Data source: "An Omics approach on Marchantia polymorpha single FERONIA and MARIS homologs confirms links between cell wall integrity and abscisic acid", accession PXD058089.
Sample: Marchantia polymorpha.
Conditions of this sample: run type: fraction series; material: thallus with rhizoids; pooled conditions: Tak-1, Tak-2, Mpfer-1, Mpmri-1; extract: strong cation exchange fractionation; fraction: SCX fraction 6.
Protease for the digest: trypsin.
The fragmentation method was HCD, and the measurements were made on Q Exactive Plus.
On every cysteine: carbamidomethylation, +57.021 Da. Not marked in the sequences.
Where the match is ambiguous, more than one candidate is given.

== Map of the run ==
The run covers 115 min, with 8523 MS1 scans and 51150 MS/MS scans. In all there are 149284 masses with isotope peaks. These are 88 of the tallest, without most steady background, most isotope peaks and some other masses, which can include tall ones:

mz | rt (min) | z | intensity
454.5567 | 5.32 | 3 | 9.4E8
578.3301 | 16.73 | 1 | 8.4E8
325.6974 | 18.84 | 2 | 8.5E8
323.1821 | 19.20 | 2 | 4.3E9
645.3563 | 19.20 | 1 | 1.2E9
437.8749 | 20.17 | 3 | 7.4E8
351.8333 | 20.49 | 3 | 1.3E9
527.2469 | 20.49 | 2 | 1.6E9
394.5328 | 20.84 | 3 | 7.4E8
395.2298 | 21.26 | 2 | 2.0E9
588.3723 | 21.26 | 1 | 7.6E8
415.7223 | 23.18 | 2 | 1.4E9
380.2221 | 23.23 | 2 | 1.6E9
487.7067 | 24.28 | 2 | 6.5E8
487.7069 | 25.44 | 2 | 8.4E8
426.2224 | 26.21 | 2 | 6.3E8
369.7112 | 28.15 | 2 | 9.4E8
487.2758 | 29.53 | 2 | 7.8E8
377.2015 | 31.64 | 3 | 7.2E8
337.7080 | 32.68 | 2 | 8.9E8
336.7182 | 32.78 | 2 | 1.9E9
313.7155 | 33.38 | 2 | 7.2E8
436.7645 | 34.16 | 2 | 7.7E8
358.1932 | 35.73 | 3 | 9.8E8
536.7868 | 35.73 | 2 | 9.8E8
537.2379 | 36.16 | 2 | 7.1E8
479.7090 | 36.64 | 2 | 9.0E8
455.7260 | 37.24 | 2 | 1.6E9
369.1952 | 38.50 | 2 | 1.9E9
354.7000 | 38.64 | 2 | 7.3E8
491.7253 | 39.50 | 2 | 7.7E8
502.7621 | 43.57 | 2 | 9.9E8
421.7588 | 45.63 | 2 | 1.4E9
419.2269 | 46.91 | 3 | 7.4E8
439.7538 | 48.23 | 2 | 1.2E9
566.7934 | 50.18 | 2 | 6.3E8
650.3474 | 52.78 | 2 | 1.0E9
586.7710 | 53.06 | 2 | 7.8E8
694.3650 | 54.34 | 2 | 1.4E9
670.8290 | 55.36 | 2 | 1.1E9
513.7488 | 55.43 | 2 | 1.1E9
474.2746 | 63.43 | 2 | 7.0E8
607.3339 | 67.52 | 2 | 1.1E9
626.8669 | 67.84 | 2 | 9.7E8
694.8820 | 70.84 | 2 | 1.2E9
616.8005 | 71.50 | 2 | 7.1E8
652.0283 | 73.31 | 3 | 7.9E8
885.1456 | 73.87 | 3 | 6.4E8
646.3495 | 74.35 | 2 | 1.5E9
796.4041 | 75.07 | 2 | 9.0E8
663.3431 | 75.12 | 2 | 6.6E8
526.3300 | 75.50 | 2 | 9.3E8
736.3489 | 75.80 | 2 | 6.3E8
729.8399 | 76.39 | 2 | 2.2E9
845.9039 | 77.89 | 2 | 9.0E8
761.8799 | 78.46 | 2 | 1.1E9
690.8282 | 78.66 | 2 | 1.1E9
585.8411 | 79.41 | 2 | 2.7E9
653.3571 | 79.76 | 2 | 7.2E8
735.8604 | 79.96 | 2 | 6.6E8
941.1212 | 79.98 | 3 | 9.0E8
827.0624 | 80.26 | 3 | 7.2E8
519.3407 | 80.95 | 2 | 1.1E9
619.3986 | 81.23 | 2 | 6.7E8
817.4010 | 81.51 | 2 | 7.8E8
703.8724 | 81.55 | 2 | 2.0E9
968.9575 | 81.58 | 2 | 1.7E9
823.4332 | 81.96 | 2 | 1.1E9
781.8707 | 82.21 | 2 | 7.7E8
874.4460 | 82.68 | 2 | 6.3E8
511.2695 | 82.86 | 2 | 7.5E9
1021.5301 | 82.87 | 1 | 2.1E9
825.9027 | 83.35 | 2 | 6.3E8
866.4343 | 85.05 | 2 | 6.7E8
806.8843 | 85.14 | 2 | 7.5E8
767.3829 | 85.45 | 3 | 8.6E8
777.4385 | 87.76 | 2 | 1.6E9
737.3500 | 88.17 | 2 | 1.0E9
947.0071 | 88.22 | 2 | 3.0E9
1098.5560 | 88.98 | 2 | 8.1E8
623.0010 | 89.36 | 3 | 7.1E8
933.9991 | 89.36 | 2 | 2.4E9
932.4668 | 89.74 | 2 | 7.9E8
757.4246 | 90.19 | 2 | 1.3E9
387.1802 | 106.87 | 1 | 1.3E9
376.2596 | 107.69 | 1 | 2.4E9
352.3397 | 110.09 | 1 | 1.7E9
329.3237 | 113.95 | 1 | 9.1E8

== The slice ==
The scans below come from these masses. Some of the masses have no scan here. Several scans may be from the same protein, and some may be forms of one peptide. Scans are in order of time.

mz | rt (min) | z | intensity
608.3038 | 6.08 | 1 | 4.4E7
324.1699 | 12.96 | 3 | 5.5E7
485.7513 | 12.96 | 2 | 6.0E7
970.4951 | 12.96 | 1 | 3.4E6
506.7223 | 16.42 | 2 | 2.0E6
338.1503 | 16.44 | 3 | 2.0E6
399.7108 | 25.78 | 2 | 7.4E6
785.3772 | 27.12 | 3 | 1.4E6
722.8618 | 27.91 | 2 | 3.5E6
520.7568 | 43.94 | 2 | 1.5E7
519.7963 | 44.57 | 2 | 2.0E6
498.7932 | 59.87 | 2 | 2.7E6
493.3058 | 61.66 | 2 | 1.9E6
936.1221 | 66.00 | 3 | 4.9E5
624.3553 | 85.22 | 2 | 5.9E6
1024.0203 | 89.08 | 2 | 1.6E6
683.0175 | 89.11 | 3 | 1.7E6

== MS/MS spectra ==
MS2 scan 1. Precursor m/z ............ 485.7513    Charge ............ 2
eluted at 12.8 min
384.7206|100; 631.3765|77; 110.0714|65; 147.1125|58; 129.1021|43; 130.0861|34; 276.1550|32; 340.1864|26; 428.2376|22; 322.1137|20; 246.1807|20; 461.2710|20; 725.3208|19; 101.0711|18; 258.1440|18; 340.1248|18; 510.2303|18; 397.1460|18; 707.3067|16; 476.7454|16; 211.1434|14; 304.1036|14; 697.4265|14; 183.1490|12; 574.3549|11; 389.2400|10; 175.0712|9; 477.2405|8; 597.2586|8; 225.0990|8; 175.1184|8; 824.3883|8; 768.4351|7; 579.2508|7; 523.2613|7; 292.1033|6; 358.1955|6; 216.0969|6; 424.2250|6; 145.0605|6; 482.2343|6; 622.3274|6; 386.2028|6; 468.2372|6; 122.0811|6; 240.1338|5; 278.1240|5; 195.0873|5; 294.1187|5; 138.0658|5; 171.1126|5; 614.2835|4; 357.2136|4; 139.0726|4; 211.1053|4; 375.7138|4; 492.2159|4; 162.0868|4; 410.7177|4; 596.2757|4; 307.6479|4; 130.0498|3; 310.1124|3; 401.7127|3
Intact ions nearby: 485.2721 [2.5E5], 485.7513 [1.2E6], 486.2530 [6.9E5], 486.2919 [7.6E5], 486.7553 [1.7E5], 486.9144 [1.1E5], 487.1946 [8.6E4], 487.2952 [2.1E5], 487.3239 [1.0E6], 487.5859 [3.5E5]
ID: DSHGISQVK, probability 0.99
Peak labels: {"y7++": 384.72, "y6": 631.38, "immonium H": 110.07, "y1": 147.11, "y1-H2O": 129.10, "y1-NH3": 130.09, "y8++": 428.24, "b3-H2O": 322.11, "y2": 246.18, "y4": 461.27, "b7": 725.32, "immonium Q": 101.07, "int. GIS": 258.14, "b3": 340.12, "b5": 510.23, "b4": 397.15, "b7-H2O": 707.31, "p-H2O++": 476.75, "y5": 574.35, "a2": 175.07, "p-NH3++": 477.24, "b6": 597.26, "int. SH": 225.10, "b8": 824.39, "y7": 768.44, "b6-H2O": 579.25, "int. SQ": 216.10, "a5": 482.23, "int. GISQ": 386.20, "int. GIS-H2O": 240.13, "int. HG": 195.09, "int. GI": 171.11, "y3-NH3": 357.21, "y7-H2O++": 375.71, "b5-H2O": 492.22}

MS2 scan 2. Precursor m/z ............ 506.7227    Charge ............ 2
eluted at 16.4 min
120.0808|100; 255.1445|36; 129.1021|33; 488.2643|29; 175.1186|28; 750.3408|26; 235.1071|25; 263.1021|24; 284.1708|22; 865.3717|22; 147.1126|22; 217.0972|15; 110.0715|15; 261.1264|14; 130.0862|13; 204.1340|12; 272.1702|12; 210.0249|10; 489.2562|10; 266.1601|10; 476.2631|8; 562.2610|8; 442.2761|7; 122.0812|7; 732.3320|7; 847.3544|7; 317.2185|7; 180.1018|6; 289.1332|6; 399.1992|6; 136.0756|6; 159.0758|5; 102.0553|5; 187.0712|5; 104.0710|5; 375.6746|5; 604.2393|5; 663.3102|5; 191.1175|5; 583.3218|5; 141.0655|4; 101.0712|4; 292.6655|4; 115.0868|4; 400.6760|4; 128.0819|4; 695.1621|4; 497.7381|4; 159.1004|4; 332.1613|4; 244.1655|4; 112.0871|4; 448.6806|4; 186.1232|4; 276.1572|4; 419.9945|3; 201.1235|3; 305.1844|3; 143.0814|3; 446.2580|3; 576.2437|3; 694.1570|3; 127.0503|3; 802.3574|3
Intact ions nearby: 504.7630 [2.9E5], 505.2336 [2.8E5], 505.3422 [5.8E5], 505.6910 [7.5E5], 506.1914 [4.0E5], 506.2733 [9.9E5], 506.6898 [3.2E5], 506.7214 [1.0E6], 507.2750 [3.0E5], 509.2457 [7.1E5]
ID: FDSTYDHK, probability 0.99
Peak labels: {"immonium F": 120.08, "y1-H2O": 129.10, "y6": 750.34, "a2": 235.11, "b2": 263.10, "y2": 284.17, "y7": 865.37, "y1": 147.11, "immonium H": 110.07, "y1-NH3": 130.09, "y2-H2O": 266.16, "y4": 562.26, "y6-H2O": 732.33, "y7-H2O": 847.35, "y3": 399.20, "immonium Y": 136.08, "y6++": 375.67, "y5": 663.31, "y5++": 332.16}

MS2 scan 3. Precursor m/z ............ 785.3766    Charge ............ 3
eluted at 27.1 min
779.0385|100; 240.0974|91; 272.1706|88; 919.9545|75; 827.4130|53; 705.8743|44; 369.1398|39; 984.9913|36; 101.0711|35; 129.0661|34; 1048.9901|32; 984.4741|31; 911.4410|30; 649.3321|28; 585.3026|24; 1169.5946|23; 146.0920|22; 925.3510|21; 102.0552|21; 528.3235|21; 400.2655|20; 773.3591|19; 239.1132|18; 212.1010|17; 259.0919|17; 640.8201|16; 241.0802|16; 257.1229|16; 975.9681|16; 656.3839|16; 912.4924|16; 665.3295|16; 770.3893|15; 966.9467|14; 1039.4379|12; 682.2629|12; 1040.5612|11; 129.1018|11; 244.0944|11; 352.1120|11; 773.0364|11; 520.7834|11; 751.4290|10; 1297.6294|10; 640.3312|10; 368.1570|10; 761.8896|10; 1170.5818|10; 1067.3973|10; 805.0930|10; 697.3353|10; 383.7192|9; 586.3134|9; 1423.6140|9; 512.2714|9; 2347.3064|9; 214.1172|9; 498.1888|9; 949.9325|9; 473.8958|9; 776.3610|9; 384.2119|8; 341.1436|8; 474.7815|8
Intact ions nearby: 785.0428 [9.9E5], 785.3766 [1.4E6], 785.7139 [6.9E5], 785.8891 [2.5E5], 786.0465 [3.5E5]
ID: QQEEGQNELQEQQQQQKPR isolated at M+1, probability 0.99
Peak labels: {"p-H2O+++": 779.04, "b2-NH3": 240.10, "y2": 272.17, "y15++": 919.95, "y13++": 827.41, "y11++": 705.87, "b3-NH3": 369.14, "a1": 101.07, "y17++": 1048.99, "y16++": 984.47, "y15-NH3++": 911.44, "y10++": 649.33, "y9++": 585.30, "y9": 1169.59, "b8-H2O": 925.35, "immonium E": 102.06, "y4": 528.32, "y3": 400.27, "b2-H2O": 239.11, "int. EE": 259.09, "y10-NH3++": 640.82, "int. EE-H2O": 241.08, "b2": 257.12, "y16-NH3++": 975.97, "y5": 656.38, "y7": 912.49, "y12++": 770.39, "b9-NH3": 1039.44, "y8": 1040.56, "y8++": 520.78, "y10-H2O++": 640.33, "b3-H2O": 368.16, "y12-NH3++": 761.89, "b12-H2O": 1423.61, "y8-NH3++": 512.27, "b4-NH3": 498.19, "y6-NH3++": 384.21}

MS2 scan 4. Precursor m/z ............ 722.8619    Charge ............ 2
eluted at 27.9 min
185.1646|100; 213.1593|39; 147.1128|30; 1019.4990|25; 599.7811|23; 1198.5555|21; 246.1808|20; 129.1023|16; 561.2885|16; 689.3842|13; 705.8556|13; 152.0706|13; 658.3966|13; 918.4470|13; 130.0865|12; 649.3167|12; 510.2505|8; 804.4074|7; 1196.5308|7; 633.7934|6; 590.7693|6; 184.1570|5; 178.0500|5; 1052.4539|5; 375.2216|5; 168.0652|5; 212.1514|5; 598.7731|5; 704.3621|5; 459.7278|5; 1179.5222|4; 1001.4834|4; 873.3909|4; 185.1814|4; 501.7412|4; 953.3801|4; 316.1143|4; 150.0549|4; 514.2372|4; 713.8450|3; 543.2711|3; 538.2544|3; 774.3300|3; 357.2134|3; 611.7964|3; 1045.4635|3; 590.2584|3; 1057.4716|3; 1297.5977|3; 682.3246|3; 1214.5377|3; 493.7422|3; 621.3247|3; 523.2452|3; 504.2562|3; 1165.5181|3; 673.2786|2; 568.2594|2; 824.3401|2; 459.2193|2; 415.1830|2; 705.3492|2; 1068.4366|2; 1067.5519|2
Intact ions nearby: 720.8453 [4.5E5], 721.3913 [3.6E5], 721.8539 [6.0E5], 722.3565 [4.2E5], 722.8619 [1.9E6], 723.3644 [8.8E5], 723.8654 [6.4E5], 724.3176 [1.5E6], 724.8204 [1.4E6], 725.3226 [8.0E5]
ID: no peptide assigned

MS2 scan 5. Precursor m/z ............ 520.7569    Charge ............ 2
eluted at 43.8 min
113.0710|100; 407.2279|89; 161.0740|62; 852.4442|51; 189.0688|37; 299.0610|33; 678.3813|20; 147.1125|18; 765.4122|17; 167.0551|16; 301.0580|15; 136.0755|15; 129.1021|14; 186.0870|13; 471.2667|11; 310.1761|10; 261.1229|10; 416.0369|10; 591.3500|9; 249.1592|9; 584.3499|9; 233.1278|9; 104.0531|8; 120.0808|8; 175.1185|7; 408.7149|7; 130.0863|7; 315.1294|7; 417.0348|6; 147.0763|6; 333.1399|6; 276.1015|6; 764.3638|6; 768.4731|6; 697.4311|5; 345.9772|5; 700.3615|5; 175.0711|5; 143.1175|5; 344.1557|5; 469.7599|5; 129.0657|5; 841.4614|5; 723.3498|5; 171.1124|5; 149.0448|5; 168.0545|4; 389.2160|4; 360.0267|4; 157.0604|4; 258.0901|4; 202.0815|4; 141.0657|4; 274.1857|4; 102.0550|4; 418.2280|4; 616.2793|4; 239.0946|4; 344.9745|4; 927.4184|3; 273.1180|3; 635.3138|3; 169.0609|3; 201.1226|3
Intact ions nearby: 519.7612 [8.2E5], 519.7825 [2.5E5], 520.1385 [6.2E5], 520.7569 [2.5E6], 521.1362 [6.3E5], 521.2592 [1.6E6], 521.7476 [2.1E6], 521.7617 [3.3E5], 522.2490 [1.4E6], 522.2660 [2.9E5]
ID: GMSSSALPYK, probability 0.99
Peak labels: {"y3": 407.23, "a2": 161.07, "y8": 852.44, "b2": 189.07, "y6": 678.38, "y1": 147.11, "y7": 765.41, "immonium Y": 136.08, "y1-H2O": 129.10, "y2": 310.18, "int. PY": 261.12, "y5": 591.35, "int. PY-CO": 233.13, "immonium M": 104.05, "y1-NH3": 130.09, "int. SS-CO": 147.08, "int. SSSA": 333.14, "b3": 276.10, "int. SS": 175.07, "y3-H2O": 389.22, "int. SS-H2O": 157.06, "b3-H2O": 258.09, "b7-H2O": 616.28}

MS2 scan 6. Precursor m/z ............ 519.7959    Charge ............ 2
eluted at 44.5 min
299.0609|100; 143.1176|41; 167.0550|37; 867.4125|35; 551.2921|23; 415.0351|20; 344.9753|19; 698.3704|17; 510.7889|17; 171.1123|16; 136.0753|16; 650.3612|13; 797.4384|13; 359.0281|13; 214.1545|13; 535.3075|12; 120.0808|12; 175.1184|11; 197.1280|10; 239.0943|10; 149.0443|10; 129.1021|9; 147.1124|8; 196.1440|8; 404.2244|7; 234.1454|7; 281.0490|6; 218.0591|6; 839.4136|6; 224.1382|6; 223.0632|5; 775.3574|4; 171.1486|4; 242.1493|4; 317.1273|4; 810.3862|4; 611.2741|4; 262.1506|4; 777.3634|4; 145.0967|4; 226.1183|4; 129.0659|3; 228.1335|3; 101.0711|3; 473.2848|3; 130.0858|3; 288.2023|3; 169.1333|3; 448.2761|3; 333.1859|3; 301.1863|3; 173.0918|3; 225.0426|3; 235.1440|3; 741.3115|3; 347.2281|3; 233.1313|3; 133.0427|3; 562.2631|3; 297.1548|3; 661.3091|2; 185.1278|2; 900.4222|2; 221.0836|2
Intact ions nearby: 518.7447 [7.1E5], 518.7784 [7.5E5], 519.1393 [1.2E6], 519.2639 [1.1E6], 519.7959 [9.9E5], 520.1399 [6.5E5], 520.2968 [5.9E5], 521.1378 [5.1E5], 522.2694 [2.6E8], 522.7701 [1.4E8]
ID: QIVYSTLSK, probability 0.99
Peak labels: {"y6": 698.37, "p-H2O++": 510.79, "immonium Y": 136.08, "y7": 797.44, "a2": 214.15, "y5": 535.31, "y1-H2O": 129.10, "y1": 147.11, "y2": 234.15, "b2-H2O": 224.14, "b2": 242.15, "a1": 101.07, "y1-NH3": 130.09, "y4": 448.28, "y3": 347.23}

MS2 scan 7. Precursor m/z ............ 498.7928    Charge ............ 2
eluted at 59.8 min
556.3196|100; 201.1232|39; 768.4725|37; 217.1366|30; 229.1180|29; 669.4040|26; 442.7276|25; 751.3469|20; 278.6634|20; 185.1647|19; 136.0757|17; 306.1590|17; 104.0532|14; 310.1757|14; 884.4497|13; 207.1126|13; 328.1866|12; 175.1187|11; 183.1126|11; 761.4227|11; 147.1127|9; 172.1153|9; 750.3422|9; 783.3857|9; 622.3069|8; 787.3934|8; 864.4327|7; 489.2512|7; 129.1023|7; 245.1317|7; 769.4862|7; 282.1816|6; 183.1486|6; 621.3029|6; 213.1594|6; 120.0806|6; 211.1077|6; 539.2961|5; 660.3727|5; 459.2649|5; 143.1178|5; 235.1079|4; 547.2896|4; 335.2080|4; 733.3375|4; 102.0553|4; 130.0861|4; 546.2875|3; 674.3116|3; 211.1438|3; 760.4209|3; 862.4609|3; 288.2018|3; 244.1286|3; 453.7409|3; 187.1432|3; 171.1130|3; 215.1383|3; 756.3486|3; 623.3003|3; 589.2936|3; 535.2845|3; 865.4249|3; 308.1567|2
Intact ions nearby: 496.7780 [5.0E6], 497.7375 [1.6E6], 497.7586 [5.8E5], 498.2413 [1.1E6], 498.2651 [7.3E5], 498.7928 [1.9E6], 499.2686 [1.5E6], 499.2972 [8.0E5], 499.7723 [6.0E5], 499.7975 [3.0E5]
ID: EVVLPNGIR, probability 0.90
Peak labels: {"y5": 556.32, "a2": 201.12, "y7": 768.47, "b2": 229.12, "y6": 669.40, "y5++": 278.66, "int. VL-CO": 185.16, "b3-H2O": 310.18, "b3": 328.19, "y1": 175.12, "int. LP-CO": 183.15, "int. VL": 213.16, "b2-H2O": 211.11, "y5-NH3": 539.30, "y4": 459.26, "int. GI-CO": 143.12, "y6++": 335.21, "a1": 102.06, "int. LP": 211.14, "y2": 288.20, "int. GI": 171.11}

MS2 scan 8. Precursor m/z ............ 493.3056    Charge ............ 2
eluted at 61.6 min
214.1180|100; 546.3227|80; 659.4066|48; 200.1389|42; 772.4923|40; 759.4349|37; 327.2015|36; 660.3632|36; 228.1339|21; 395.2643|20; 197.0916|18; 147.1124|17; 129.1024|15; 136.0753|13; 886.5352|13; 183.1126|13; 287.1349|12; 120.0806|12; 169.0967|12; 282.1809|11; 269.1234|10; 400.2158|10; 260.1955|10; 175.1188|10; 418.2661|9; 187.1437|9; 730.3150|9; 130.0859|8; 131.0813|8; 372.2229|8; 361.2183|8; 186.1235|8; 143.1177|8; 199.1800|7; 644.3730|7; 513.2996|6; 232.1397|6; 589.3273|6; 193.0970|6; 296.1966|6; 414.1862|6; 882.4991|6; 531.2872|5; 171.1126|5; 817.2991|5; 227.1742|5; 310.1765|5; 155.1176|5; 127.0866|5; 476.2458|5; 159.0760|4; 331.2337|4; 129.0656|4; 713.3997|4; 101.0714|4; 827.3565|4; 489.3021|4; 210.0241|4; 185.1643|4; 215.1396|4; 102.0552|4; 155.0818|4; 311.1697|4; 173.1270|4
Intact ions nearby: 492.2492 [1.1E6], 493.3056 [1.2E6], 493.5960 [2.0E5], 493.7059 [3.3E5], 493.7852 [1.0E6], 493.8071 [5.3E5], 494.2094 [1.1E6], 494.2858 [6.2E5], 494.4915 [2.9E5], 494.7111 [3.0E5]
ID: VNLIGASAIK, probability 0.99
Peak labels: {"b2": 214.12, "y6": 546.32, "y7": 659.41, "int. NL-CO": 200.14, "y8": 772.49, "b3": 327.20, "int. NL": 228.13, "b2-NH3": 197.09, "y1": 147.11, "y1-H2O": 129.10, "y9": 886.54, "int. GASA": 287.13, "y2": 260.20, "y4": 418.27, "y1-NH3": 130.09, "int. AS-CO": 131.08, "a2": 186.12, "int. IG-CO": 143.12, "int. LI-CO": 199.18, "int. IG": 171.11, "int. LI": 227.17, "b3-NH3": 310.18, "int. AS": 159.08, "y3": 331.23, "int. GA": 129.07, "int. GA-CO": 101.07, "y5": 489.30}

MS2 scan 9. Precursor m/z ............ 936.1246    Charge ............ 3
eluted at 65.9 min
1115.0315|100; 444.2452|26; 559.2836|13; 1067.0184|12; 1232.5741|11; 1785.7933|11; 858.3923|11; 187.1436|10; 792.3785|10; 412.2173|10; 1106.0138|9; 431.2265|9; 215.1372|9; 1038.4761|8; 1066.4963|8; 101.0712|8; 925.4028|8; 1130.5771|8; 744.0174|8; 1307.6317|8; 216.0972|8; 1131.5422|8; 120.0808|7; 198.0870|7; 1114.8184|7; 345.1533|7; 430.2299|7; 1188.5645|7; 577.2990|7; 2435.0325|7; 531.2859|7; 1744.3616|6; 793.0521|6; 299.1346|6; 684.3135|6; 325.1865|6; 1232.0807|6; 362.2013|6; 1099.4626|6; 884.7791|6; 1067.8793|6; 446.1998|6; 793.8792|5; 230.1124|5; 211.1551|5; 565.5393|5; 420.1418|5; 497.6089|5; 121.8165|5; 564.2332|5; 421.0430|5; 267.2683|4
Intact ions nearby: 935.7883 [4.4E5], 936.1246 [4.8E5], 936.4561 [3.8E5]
ID: LTQSFPGPYGSQTHSSPYVQAQPEAK isolated at M+1, probability 0.90
Peak labels: {"y21++": 1115.03, "y4": 444.25, "b5-H2O": 559.28, "y23++ isotope": 1232.57, "a2": 187.14, "b4-H2O": 412.22, "y21-H2O++": 1106.01, "b2": 215.14, "y20++": 1066.50, "immonium Q": 101.07, "y10": 1130.58, "int. QS": 216.10, "immonium F": 120.08, "int. QS-H2O": 198.09, "b4": 430.23, "y22++": 1188.56, "b5": 577.30, "b3-H2O": 325.19, "y23++": 1232.08, "int. TQ": 230.11}

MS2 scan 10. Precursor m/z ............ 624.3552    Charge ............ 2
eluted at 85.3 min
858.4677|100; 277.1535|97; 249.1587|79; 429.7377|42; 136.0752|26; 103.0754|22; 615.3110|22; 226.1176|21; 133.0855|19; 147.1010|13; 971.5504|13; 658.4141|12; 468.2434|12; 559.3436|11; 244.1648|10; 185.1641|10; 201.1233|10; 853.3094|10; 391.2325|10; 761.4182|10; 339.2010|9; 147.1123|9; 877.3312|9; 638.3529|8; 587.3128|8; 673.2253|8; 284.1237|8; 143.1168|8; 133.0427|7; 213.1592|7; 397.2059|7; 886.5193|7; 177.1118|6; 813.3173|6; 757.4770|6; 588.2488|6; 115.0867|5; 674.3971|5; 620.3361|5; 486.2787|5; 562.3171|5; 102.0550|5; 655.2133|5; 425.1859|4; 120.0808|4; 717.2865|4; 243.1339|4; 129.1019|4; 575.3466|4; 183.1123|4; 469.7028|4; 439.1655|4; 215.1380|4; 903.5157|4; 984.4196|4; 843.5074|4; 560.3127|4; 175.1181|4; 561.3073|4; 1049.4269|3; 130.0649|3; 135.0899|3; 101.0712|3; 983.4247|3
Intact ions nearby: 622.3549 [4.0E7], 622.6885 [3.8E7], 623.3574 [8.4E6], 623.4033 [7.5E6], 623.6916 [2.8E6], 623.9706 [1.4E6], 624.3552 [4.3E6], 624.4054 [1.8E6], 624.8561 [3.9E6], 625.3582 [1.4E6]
ID: LYIPGELAFPK, probability 0.99
Peak labels: {"y8": 858.47, "b2": 277.15, "a2": 249.16, "y8++": 429.74, "immonium Y": 136.08, "int. PGELAF": 615.31, "y9": 971.55, "int. PGELA": 468.24, "y2": 244.16, "y3": 391.23, "y7": 761.42, "y1": 147.11, "int. PGE": 284.12, "int. IPGE": 397.21, "y9++": 486.28, "immonium E": 102.06, "immonium F": 120.08, "int. EL": 243.13, "y1-H2O": 129.10, "y5": 575.35, "int. EL-CO": 215.14}

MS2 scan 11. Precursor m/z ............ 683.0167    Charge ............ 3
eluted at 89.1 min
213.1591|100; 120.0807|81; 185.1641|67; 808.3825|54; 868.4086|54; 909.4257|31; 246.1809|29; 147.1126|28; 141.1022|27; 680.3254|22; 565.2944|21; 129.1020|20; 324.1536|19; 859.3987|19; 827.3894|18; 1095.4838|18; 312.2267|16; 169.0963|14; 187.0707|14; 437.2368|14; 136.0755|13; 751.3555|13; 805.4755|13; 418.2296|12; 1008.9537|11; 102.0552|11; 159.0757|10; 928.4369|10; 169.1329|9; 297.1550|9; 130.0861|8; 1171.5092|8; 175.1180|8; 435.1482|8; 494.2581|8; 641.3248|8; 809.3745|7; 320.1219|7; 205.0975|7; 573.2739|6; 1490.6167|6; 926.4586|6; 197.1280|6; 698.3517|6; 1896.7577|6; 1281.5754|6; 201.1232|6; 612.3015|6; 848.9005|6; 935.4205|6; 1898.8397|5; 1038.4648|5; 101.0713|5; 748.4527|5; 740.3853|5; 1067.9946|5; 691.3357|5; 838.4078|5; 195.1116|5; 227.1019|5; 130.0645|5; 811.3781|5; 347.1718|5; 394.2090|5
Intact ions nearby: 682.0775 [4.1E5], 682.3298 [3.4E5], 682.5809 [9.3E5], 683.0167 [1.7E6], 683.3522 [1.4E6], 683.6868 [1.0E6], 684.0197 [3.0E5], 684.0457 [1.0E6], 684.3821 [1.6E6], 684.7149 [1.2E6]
ID: VIVPPELGFGETGADFGDVK, probability 0.99
Peak labels: {"b2": 213.16, "immonium F": 120.08, "a2": 185.16, "y8": 808.38, "y17++": 868.41, "y9": 909.43, "y2": 246.18, "y1": 147.11, "y6": 680.33, "y5": 565.29, "y1-H2O": 129.10, "int. PPE": 324.15, "y17-H2O++": 859.40, "y11": 1095.48, "b3": 312.23, "int. GE": 187.07, "int. PPEL": 437.24, "y7": 751.36, "b8": 805.48, "y4": 418.23, "immonium E": 102.06, "int. TG": 159.08, "int. VP-CO": 169.13, "y1-NH3": 130.09, "int. DFGD": 435.15, "int. PPELG": 494.26, "int. PPELGF": 641.32, "int. DFG": 320.12, "int. GF": 205.10, "int. VP": 197.13, "y13-H2O": 1281.58, "y18+++": 612.30, "y10": 1038.46, "b7": 748.45, "int. PP": 195.11, "int. PE": 227.10, "y16-NH3++": 811.38}

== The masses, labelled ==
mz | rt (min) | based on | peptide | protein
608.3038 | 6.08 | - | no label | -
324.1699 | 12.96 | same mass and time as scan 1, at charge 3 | DSHGISQVK | Small ribosomal subunit protein uS15 N-terminal domain-containing protein (A0A176VEU4)
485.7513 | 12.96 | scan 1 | DSHGISQVK | Small ribosomal subunit protein uS15 N-terminal domain-containing protein (A0A176VEU4)
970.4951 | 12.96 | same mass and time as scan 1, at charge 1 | DSHGISQVK | Small ribosomal subunit protein uS15 N-terminal domain-containing protein (A0A176VEU4)
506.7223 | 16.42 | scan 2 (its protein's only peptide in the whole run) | FDSTYDHK | peptidylprolyl isomerase (A0A176VEE1) (rests on one peptide)
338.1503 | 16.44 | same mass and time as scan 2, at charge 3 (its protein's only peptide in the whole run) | FDSTYDHK | peptidylprolyl isomerase (A0A176VEE1) (rests on one peptide)
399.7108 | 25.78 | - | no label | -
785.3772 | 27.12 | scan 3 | QQEEGQNELQEQQQQQKPR isolated at M+1 | peptidylprolyl isomerase (A0A176WBT0)
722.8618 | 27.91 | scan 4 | no label | -
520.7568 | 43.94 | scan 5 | GMSSSALPYK | Small ribosomal subunit protein uS15 N-terminal domain-containing protein (A0A176VEU4)
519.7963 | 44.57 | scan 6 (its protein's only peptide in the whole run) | QIVYSTLSK | Uncharacterized protein (A0A176WMN7) (rests on one peptide)
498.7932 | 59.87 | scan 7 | EVVLPNGIR | peptidylprolyl isomerase (A0A176WBT0)
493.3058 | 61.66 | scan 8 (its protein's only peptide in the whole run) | VNLIGASAIK | C2 domain-containing protein (A0A176WI79) (rests on one peptide)
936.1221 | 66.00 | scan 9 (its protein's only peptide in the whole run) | LTQSFPGPYGSQTHSSPYVQAQPEAK isolated at M+1 | C2 domain-containing protein (A0A176WI79) (rests on one peptide)
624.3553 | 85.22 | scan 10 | LYIPGELAFPK | peptidylprolyl isomerase (A0A176WTR5)
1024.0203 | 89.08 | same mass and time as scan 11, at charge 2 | VIVPPELGFGETGADFGDVK | peptidylprolyl isomerase (A0A176WBT0)
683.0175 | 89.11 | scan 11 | VIVPPELGFGETGADFGDVK | peptidylprolyl isomerase (A0A176WBT0)

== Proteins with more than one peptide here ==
- Scans 1 and 5: 2 peptides of Small ribosomal subunit protein uS15 N-terminal domain-containing protein (AXG93_2482s1030, A0A176VEU4). These scans cover residues 135-144 and 181-189 of its 265 residues.
- Scans 3, 7 and 11: 3 peptides of peptidylprolyl isomerase (AXG93_339s1000, A0A176WBT0). These scans cover residues 82-100, 165-173 and 249-268 of its 289 residues.
- Scans 8 and 9: 2 peptides of C2 domain-containing protein (AXG93_786s1260, A0A176WI79). These scans cover residues 8-17 and 128-153 of its 184 residues.